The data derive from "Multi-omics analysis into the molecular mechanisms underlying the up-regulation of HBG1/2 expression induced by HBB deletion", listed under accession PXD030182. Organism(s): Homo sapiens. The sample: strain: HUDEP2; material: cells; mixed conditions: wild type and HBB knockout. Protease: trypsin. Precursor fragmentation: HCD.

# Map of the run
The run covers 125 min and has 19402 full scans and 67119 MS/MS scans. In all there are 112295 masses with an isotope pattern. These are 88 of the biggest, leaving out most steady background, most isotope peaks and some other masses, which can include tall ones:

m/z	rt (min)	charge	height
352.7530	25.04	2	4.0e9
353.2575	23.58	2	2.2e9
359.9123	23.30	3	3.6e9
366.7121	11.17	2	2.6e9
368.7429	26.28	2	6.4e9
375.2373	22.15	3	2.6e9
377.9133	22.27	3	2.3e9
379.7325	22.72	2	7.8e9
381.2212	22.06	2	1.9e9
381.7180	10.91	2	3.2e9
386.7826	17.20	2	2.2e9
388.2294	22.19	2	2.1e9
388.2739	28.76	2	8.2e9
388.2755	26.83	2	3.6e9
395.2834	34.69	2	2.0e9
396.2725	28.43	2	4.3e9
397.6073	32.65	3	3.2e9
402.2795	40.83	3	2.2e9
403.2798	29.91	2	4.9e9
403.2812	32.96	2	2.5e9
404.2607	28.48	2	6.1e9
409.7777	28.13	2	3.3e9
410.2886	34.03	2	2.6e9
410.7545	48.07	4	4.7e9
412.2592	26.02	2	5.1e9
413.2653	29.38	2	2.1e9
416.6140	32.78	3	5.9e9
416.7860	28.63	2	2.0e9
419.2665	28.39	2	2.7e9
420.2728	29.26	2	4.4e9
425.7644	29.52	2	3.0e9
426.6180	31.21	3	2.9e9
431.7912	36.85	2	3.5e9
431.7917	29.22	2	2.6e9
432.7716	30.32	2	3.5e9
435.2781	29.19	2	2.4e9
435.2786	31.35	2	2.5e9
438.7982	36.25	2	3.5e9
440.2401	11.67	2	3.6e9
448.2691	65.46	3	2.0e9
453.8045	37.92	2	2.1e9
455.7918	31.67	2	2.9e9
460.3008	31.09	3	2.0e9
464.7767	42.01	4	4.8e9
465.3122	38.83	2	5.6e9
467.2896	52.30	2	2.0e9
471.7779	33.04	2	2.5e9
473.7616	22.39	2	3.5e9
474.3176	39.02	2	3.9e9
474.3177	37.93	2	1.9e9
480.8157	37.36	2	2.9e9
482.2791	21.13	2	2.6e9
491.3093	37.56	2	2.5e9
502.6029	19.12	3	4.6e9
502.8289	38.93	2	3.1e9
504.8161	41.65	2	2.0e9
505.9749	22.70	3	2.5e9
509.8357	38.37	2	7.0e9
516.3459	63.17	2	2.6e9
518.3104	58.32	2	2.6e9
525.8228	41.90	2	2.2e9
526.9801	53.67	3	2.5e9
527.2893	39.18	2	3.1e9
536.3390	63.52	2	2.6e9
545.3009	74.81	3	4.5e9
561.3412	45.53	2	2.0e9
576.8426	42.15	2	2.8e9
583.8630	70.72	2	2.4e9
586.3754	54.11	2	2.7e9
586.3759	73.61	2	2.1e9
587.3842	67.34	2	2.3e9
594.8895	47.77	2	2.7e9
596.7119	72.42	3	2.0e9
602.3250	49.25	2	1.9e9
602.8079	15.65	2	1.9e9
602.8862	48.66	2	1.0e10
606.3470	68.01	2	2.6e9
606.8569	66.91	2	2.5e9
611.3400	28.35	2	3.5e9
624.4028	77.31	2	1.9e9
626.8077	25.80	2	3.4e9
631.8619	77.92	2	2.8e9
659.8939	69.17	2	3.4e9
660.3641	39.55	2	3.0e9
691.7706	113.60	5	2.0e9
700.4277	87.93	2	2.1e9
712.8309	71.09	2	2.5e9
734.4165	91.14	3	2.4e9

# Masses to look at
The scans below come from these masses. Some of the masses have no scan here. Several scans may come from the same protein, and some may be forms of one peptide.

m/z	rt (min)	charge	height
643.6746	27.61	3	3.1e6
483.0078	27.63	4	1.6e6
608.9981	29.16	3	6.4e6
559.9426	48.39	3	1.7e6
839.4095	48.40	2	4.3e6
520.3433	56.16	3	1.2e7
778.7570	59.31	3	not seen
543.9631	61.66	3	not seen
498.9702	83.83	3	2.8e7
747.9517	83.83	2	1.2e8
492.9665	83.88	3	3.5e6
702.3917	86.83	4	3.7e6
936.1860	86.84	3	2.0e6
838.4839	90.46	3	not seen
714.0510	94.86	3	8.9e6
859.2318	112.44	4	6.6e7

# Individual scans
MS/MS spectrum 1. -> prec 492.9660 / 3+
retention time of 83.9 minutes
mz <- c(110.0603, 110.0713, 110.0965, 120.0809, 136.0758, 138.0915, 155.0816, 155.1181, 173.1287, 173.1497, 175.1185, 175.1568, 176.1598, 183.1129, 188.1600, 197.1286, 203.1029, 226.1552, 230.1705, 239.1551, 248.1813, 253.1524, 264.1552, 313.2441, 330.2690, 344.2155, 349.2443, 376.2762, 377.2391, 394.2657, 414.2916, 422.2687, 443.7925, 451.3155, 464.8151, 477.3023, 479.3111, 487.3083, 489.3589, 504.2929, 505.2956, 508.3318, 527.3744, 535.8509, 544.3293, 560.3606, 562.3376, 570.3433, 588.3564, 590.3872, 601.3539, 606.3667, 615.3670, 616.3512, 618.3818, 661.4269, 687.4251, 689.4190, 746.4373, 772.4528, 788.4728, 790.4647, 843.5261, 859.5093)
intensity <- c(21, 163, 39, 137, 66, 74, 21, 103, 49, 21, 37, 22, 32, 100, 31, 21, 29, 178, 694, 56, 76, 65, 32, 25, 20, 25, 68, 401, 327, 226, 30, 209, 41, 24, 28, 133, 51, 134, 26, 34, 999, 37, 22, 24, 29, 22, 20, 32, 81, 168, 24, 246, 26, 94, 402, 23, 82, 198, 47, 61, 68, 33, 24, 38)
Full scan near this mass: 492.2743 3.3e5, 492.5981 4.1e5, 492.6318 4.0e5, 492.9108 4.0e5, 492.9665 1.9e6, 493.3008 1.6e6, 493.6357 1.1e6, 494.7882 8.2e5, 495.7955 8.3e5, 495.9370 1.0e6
What each peak is: y1+ = 376.28; y2+ = 487.31; y3+ = 588.36; y4+ = 687.43; y4++ = 344.22; y5+ = 788.47; y6+ = 859.51; b1+ = 377.24; b2+ = 505.30; b3+ = 618.38; b4+ = 689.42; b5+ = 790.46; y3-H2O+ = 570.34; b3-NH3+ = 601.35; b5-H2O+ = 772.45; a1+ = 349.24; a2+ = 477.30; a3+ = 590.39; a4+ = 661.43; imm(F) = 120.08; intact tag = 230.17
Best candidate: (tmt)-FQIATVTE(-h2o)K(tmt) [favoured] or (tmt)-FQIATVT(-h2o)EK(tmt) [outside chance]
These differ only in where the modification sits.
Source protein: Proteasome subunit beta type-4 (PSMB4, P28070)

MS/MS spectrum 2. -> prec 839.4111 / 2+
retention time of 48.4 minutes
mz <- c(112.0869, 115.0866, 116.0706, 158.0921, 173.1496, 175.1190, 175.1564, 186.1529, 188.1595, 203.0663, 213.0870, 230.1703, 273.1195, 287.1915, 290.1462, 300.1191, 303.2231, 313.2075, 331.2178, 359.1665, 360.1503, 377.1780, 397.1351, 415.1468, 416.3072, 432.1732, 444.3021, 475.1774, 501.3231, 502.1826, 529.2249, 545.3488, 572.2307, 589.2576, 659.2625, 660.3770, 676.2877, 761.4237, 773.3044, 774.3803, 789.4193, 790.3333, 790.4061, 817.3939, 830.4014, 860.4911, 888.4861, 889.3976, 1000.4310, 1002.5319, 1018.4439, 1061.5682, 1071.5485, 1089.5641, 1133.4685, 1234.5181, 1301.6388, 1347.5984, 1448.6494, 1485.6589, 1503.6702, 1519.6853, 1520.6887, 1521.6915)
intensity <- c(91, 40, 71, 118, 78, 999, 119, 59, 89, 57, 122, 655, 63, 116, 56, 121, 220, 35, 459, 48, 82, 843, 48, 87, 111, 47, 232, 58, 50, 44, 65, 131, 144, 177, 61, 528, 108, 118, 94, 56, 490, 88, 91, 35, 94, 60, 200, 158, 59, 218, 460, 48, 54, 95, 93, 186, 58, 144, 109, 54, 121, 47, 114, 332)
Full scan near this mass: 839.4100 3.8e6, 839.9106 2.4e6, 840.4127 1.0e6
What each peak is: y1+ = 175.12; y2+ = 290.15; y3+ = 377.18; y5+ = 589.26; y6+ = 676.29; y7+ = 790.33; y8+ = 889.40; y9+ = 1018.44; y10+ = 1133.47; y11+ = 1234.52; y12+ = 1347.60; b1+ = 331.22; b2+ = 444.30; b3+ = 545.35; b4+ = 660.38; b5+ = 789.42; b6+ = 888.49; b7+ = 1002.53; b8+ = 1089.56; b10+ = 1301.64; y1-NH3+ = 158.09; y2-NH3+ = 273.12; y3-H2O+ = 359.17; y3-NH3+ = 360.15; y4-NH3+ = 475.18; y5-NH3+ = 572.23; y6-NH3+ = 659.26; y7-NH3+ = 773.30; y9-H2O+ = 1000.43; b8-H2O+ = 1071.55; a1+ = 303.22; a2+ = 416.31; a5+ = 761.42; a6+ = 860.49; a8+ = 1061.57; parent-H2O++ = 830.40; int DS = 203.07; int PD = 213.09; int SPD = 300.12; int PDSD = 415.15; imm(R-NH3) = 112.09; intact tag = 230.17
Best candidate: (tmt)-TLTDEVNSPDSDR [secure]
Source protein: SWI/SNF complex subunit SMARCC2 (SMARCC2, Q8TAQ2)

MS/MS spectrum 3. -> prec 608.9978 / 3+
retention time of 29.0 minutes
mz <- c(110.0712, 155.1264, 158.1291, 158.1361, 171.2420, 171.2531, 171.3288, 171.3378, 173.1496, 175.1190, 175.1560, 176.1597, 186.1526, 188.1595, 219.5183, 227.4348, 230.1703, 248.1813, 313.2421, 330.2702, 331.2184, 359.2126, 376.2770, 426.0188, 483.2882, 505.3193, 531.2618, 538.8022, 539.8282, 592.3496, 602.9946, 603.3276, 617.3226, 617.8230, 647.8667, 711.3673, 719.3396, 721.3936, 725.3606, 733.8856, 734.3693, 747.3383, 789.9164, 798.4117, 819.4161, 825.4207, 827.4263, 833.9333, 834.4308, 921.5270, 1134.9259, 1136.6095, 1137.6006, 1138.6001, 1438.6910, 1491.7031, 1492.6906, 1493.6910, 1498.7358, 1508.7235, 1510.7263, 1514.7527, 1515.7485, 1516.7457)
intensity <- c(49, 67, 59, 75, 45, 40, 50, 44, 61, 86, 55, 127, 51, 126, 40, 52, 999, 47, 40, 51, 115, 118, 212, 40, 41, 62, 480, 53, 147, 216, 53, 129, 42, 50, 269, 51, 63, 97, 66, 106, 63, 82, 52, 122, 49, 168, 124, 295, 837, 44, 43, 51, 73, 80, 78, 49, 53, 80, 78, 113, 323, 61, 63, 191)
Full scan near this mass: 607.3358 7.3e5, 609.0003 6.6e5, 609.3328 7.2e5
What each peak is: y1+ = 376.28; y2+ = 505.32; y3+ = 592.35; y4+ = 721.39; y5++ = 539.83; y7++ = 647.87; y9++ = 733.89; b1+ = 359.21; b3+ = 531.26; b5+ = 747.34; b7++ = 617.32; b9++ = 725.36; a1+ = 331.22; a5+ = 719.34; parent-H2O+++ = 602.99; parent-NH3+++ = 603.33; intact tag = 230.17; b7++ M+1 = 617.82
Best candidate: (tmt)-EGDSEK(tmt)ESEK(tmt) [secure]
Source protein: SWI/SNF complex subunit SMARCC2 (SMARCC2, Q8TAQ2)

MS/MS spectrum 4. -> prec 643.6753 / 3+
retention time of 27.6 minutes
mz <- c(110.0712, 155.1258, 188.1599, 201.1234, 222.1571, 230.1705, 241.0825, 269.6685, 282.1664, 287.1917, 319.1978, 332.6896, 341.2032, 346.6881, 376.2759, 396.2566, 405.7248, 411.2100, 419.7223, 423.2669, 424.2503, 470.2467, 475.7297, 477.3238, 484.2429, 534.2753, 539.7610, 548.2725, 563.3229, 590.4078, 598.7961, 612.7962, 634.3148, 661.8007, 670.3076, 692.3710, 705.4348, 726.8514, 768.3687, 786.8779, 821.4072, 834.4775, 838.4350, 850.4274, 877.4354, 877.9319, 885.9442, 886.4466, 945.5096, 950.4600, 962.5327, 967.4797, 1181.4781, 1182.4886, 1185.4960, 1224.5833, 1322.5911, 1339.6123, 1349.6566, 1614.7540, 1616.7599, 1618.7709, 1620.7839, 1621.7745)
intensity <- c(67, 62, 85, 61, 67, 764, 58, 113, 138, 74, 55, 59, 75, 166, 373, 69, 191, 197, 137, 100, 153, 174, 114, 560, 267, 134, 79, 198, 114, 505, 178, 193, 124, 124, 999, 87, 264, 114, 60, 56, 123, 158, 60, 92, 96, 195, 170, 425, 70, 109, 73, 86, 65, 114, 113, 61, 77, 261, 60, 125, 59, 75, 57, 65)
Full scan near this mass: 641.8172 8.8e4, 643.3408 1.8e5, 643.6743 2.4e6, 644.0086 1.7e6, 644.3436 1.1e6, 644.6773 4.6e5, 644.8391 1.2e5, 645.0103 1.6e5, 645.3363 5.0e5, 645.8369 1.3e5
What each peak is: y1+ = 376.28; y2+ = 477.32; y3+ = 590.41; y4+ = 705.43; y5+ = 834.48; y6+ = 962.53; y9+ = 1349.66; b1+ = 287.19; b2+ = 424.25; b5+ = 838.44; b5++ = 419.72; b6+ = 967.48; b6++ = 484.24; b7++ = 548.27; b8+ = 1224.58; b8++ = 612.80; b9+ = 1339.61; b9++ = 670.31; b10++ = 726.85; y6-NH3+ = 945.51; b3-NH3+ = 563.32; b3-NH3++ = 282.17; b4-NH3+ = 692.37; b4-NH3++ = 346.69; b5-NH3+ = 821.41; b5-NH3++ = 411.21; b6-NH3+ = 950.46; b6-NH3++ = 475.73; b7-NH3++ = 539.76; b9-NH3+ = 1322.59; b9-NH3++ = 661.80; b11-H2O++ = 768.37; a2+ = 396.26; imm(H) = 110.07; intact tag = 230.17
Best candidate: (tmt)-GHREEEQEDLTK(tmt) [secure]
Source protein: SWI/SNF complex subunit SMARCC2 (SMARCC2, Q8TAQ2)

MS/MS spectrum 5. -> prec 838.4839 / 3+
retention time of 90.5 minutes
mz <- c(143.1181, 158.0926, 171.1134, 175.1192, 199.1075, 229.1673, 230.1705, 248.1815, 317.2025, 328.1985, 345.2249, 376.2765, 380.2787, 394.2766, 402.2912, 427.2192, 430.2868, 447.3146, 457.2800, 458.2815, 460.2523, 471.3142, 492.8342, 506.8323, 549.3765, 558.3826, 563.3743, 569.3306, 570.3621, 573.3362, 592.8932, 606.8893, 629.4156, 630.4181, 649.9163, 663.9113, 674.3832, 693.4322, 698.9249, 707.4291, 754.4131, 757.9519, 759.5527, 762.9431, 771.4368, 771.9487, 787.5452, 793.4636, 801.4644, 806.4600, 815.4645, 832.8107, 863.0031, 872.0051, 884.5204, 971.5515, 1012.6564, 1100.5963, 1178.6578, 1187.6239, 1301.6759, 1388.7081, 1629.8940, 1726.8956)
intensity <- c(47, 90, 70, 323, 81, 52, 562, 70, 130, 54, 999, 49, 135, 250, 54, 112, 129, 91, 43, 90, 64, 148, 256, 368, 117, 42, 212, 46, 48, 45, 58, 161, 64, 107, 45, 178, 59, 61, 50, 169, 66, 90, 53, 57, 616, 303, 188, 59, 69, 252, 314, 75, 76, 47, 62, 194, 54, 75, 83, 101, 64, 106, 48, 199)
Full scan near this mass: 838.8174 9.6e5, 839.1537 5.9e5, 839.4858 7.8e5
What each peak is: y1+ = 175.12; y3+ = 345.22; y4+ = 460.25; y5+ = 573.34; y6+ = 674.38; y7+ = 771.44; y8+ = 884.52; y9+ = 971.55; y10+ = 1100.60; y11+ = 1187.62; y12+ = 1301.68; y13+ = 1388.71; y17+ = 1726.90; b1+ = 317.20; b2+ = 430.29; b3+ = 787.55; b3++ = 394.28; b5++ = 471.31; b6+ = 1012.66; b6++ = 506.83; b7++ = 563.37; b8++ = 606.89; b9++ = 663.91; b10++ = 707.43; b11++ = 771.95; b12++ = 815.46; b13++ = 872.01; y1-NH3+ = 158.09; y3-NH3+ = 328.20; y7-NH3+ = 754.41; b11-H2O++ = 762.94; b12-H2O++ = 806.46; b13-H2O++ = 863.00; a2+ = 402.29; a3+ = 759.55; parent-NH3+++ = 832.81; int GL-CO = 143.12; int GL = 171.11; int PT = 199.11; int ESIP = 427.22; intact tag = 230.17
Best candidate: (tmt)-SLK(tmt)PGALSNSESIPTIDGLR [secure]
Source protein: STAM-binding protein (STAMBP, O95630)

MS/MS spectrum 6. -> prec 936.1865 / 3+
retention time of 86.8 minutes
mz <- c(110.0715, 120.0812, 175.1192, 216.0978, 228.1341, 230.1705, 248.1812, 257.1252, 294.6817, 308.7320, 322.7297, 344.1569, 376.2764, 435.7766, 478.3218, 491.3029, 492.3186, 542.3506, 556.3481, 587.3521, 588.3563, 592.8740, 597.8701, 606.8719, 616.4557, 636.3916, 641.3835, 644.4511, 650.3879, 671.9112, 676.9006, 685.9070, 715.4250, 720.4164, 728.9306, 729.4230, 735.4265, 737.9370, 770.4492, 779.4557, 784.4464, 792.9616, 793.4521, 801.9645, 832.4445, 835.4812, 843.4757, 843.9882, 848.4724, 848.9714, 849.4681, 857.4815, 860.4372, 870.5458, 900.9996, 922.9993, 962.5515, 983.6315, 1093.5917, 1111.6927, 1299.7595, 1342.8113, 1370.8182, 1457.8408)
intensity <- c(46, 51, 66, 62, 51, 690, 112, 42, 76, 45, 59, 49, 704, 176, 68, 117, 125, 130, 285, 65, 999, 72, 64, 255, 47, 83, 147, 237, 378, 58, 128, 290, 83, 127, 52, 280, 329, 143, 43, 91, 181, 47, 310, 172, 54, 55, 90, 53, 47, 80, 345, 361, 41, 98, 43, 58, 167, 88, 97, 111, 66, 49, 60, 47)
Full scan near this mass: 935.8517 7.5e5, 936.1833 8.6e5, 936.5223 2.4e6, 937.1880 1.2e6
What each peak is: y1+ = 376.28; y2+ = 491.30; y3+ = 588.36; y3++ = 294.68; y4+ = 735.43; y5+ = 849.47; y6+ = 962.55; y7+ = 1093.59; b2+ = 644.45; b2++ = 322.73; b4+ = 870.55; b4++ = 435.78; b5+ = 983.63; b5++ = 492.32; b6+ = 1111.69; b6++ = 556.35; b7++ = 606.87; b8+ = 1299.76; b8++ = 650.39; b9+ = 1370.82; b9++ = 685.91; b10+ = 1457.84; b10++ = 729.42; b11++ = 793.45; b12++ = 857.48; b13++ = 923.00; y5-NH3+ = 832.44; b7-H2O++ = 597.87; b8-H2O++ = 641.38; b9-H2O++ = 676.90; b10-H2O++ = 720.42; b11-H2O++ = 784.45; b12-H2O++ = 848.47; b12-NH3++ = 848.97; a2+ = 616.46; a9+ = 1342.81; int SQ = 216.10; int LN = 228.13; int QQ = 257.13; int SQQ = 344.16; imm(F) = 120.08; intact tag = 230.17
Best candidate: (tmt)-GK(tmt)PELQTSASQQMLNFPDK(tmt) [secure]
Source protein: a variant or close relative of SWI/SNF complex subunit SMARCC2 (SMARCC2, Q8TAQ2)

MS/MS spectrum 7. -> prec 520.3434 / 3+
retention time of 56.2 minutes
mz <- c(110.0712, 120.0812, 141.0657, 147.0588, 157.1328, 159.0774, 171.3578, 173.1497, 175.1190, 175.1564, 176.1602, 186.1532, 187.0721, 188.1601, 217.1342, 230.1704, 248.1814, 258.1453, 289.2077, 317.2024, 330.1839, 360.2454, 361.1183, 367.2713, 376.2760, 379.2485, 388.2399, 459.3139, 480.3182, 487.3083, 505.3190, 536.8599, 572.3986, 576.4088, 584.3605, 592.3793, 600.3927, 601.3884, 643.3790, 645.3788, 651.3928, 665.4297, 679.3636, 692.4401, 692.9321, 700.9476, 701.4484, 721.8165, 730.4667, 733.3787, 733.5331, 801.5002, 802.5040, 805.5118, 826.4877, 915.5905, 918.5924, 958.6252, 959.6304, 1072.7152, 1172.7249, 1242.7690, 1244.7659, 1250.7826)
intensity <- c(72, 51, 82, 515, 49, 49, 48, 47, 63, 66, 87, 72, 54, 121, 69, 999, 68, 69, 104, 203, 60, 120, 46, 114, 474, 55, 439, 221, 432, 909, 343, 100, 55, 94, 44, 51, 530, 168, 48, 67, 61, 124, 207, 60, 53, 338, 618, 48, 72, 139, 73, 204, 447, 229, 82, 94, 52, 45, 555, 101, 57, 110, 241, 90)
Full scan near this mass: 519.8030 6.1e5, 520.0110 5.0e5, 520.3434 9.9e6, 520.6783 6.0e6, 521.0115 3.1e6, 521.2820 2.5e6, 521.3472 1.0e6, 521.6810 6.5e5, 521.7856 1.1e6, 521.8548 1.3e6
What each peak is: y1+ = 376.28; y2+ = 733.53; y2++ = 367.27; y4+ = 959.63; y4++ = 480.32; y5+ = 1072.72; y5++ = 536.86; b1+ = 317.20; b2+ = 388.24; b3+ = 487.31; b4+ = 600.39; b6+ = 826.49; b7++ = 592.38; a1+ = 289.21; a2+ = 360.25; a3+ = 459.31; a4+ = 572.40; int PEK(tmt) = 584.36; intact tag = 230.17
Best candidate: (tmt)-SAVIPEK(tmt)K(tmt) [secure]
Source protein: STAM-binding protein (STAMBP, O95630)

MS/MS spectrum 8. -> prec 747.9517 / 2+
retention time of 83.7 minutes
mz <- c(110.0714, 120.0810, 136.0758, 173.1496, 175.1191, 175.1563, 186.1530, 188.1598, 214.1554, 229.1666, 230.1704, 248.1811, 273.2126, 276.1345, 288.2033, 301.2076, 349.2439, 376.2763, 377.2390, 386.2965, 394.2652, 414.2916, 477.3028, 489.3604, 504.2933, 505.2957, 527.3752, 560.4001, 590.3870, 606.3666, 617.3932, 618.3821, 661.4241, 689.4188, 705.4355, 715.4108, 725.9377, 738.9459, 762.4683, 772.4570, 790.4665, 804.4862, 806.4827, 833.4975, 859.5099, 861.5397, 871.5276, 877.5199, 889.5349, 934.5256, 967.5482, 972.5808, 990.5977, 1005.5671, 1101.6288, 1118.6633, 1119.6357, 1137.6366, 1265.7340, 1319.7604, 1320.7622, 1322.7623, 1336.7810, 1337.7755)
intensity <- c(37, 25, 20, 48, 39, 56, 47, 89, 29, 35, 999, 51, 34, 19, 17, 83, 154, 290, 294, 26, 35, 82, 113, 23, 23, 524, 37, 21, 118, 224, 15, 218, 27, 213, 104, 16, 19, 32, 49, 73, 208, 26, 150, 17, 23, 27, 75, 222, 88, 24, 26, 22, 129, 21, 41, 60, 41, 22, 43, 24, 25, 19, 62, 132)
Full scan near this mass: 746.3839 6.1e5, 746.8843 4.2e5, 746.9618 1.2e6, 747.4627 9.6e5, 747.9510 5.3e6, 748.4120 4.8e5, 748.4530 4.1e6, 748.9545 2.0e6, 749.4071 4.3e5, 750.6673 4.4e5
What each peak is: y1+ = 376.28; y3+ = 606.37; y4+ = 705.44; y5+ = 806.48; y6+ = 877.52; y8+ = 1118.66; b1+ = 377.24; b2+ = 505.30; b3+ = 618.38; b4+ = 689.42; b5+ = 790.47; b6+ = 889.53; b8+ = 1119.64; y6-H2O+ = 859.51; b5-H2O+ = 772.46; b6-H2O+ = 871.53; b7-H2O+ = 972.58; a1+ = 349.24; a2+ = 477.30; a3+ = 590.39; a4+ = 661.42; a5+ = 762.47; a6+ = 861.54; parent-H2O++ = 738.95; imm(F) = 120.08; intact tag = 230.17
Best candidate: (tmt)-FQIATVTEK(tmt) [secure]
Source protein: Proteasome subunit beta type-4 (PSMB4, P28070)

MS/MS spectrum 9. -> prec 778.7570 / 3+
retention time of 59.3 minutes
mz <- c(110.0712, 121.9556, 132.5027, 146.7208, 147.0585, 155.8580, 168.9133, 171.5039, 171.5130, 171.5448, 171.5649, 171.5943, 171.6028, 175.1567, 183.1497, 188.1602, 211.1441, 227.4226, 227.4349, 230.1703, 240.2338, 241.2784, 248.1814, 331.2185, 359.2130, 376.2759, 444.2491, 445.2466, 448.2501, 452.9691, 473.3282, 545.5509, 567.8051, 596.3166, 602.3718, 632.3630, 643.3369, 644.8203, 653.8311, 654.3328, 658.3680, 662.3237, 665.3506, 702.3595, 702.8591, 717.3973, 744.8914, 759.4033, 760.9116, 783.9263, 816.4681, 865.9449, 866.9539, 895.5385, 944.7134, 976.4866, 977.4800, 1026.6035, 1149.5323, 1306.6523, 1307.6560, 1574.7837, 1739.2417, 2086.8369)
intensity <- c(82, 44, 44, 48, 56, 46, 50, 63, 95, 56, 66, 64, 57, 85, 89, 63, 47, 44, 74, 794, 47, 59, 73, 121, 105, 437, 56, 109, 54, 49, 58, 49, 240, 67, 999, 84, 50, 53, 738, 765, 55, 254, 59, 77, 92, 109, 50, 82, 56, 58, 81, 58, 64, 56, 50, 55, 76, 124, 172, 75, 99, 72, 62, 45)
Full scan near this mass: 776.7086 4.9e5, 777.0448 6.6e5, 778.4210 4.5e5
What each peak is: y1+ = 376.28; y3+ = 602.37; y4+ = 717.40; y5+ = 816.47; y7+ = 1026.60; b1+ = 359.21; b6++ = 567.81; b7++ = 596.32; b8+ = 1306.65; b8++ = 653.83; b9++ = 702.36; b12++ = 865.94; b8-H2O++ = 644.82; a1+ = 331.22; int PI-CO = 183.15; int PI = 211.14; intact tag = 230.17; b8++ M+1 = 654.33; b9++ M+1 = 702.86; b8+ M+1 = 1307.66
Best candidate: (tmt)-ESEK(tmt)SDGDPIVDPEK(tmt) via the M+2 peak [secure]
Source protein: SWI/SNF complex subunit SMARCC2 (SMARCC2, Q8TAQ2)

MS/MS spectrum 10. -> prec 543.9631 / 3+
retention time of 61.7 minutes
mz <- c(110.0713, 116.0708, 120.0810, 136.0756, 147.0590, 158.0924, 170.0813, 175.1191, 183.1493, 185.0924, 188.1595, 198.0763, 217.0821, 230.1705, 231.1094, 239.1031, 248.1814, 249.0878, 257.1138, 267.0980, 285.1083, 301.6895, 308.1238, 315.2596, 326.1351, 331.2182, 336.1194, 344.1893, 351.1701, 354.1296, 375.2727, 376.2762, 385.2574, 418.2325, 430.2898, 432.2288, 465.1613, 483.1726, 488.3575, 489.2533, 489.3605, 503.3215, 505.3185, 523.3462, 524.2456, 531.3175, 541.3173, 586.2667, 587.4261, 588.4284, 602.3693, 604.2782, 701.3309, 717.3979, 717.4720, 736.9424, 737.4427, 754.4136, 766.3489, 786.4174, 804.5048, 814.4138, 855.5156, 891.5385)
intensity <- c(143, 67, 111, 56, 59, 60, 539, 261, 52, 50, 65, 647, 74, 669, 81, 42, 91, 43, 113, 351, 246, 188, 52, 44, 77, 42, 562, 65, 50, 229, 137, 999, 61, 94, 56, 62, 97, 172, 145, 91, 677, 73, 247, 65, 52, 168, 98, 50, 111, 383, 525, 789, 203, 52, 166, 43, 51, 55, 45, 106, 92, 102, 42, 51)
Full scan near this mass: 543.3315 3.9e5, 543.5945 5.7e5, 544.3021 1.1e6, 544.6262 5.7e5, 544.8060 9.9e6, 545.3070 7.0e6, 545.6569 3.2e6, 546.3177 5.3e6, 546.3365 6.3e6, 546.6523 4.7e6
What each peak is: y1+ = 376.28; y2+ = 505.32; y3+ = 602.37; y3++ = 301.69; y4+ = 717.40; b2+ = 432.23; b3+ = 489.25; b4+ = 604.28; b5+ = 701.33; b6+ = 814.41; b4-H2O+ = 586.27; a6+ = 786.42; intact tag = 230.17
Best candidate: (tmt)-SDGDPIVDPEK(tmt) [secure]
Source protein: SWI/SNF complex subunit SMARCC2 (SMARCC2, Q8TAQ2)

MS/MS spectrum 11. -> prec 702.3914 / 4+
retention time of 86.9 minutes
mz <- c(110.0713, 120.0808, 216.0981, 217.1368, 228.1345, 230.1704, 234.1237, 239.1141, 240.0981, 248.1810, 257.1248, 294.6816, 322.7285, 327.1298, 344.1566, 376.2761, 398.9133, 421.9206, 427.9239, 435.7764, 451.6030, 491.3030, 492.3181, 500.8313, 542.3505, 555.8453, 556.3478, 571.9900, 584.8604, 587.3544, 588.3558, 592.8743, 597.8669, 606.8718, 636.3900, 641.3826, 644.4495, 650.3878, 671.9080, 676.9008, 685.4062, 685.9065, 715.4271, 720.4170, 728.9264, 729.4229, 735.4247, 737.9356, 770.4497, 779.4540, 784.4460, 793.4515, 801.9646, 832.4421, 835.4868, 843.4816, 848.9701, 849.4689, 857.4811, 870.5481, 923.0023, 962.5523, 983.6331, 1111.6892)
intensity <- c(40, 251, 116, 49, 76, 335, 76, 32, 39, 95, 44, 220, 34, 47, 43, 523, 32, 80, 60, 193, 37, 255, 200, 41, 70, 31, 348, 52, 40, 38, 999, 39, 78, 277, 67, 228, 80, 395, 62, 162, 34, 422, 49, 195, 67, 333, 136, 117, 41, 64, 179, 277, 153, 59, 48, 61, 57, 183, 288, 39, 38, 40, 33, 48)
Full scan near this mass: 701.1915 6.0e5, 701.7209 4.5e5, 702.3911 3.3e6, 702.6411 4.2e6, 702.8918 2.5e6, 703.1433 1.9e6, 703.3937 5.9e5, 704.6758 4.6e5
The same neutral mass as scan 6, at another charge and at about the same time. The peaks in common include that scan's b13++, y1+, y2+, y3+, y3++, y4+, y5+ and y6+.
What each peak is: y1+ = 376.28; y2+ = 491.30; y3+ = 588.36; y3++ = 294.68; y4+ = 735.42; y5+ = 849.47; y6+ = 962.55; b2+ = 644.45; b2++ = 322.73; b4+ = 870.55; b4++ = 435.78; b5+ = 983.63; b5++ = 492.32; b6+ = 1111.69; b6++ = 556.35; b7++ = 606.87; b8++ = 650.39; b9++ = 685.91; b10++ = 729.42; b11++ = 793.45; b12++ = 857.48; b13++ = 923.00; y5-NH3+ = 832.44; b7-H2O++ = 597.87; b8-H2O++ = 641.38; b9-H2O++ = 676.90; b10-H2O++ = 720.42; b11-H2O++ = 784.45; b12-NH3++ = 848.97; int SQ = 216.10; int LN = 228.13; int QQ = 257.12; int SQQ = 344.16; imm(F) = 120.08; intact tag = 230.17
Best candidate: (tmt)-GK(tmt)PELQTSASQQMLNFPDK(tmt) [secure]
Source protein: a variant or close relative of SWI/SNF complex subunit SMARCC2 (SMARCC2, Q8TAQ2)

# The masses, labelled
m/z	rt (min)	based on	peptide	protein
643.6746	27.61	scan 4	(tmt)-GHREEEQEDLTK(tmt)	SMARCC2
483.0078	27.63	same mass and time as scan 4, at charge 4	(tmt)-GHREEEQEDLTK(tmt)	SMARCC2
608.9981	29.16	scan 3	(tmt)-EGDSEK(tmt)ESEK(tmt)	SMARCC2
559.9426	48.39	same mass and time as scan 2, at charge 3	(tmt)-TLTDEVNSPDSDR	SMARCC2
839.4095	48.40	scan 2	(tmt)-TLTDEVNSPDSDR	SMARCC2
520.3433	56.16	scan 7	(tmt)-SAVIPEK(tmt)K(tmt)	STAMBP
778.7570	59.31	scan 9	(tmt)-ESEK(tmt)SDGDPIVDPEK(tmt) via the M+2 peak	SMARCC2
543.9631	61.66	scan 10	(tmt)-SDGDPIVDPEK(tmt)	SMARCC2
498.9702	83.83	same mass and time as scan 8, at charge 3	(tmt)-FQIATVTEK(tmt)	PSMB4
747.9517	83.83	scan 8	(tmt)-FQIATVTEK(tmt)	PSMB4
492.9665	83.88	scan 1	(tmt)-FQIATVTE(-h2o)K(tmt) (site uncertain)	PSMB4
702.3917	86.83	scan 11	(tmt)-GK(tmt)PELQTSASQQMLNFPDK(tmt)	a variant or close relative of SMARCC2
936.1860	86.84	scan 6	(tmt)-GK(tmt)PELQTSASQQMLNFPDK(tmt)	a variant or close relative of SMARCC2
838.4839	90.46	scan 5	(tmt)-SLK(tmt)PGALSNSESIPTIDGLR	STAMBP
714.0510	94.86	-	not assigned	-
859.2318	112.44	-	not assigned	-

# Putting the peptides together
- Scans 2, 3, 4, 6, 9, 10 and 11: 6 peptides of SWI/SNF complex subunit SMARCC2 (SMARCC2, Q8TAQ2) or of its close relatives.
- Scans 5 and 7: 2 peptides of STAM-binding protein (STAMBP, O95630). These scans cover residues 82-89 and 236-255 of its 424 residues.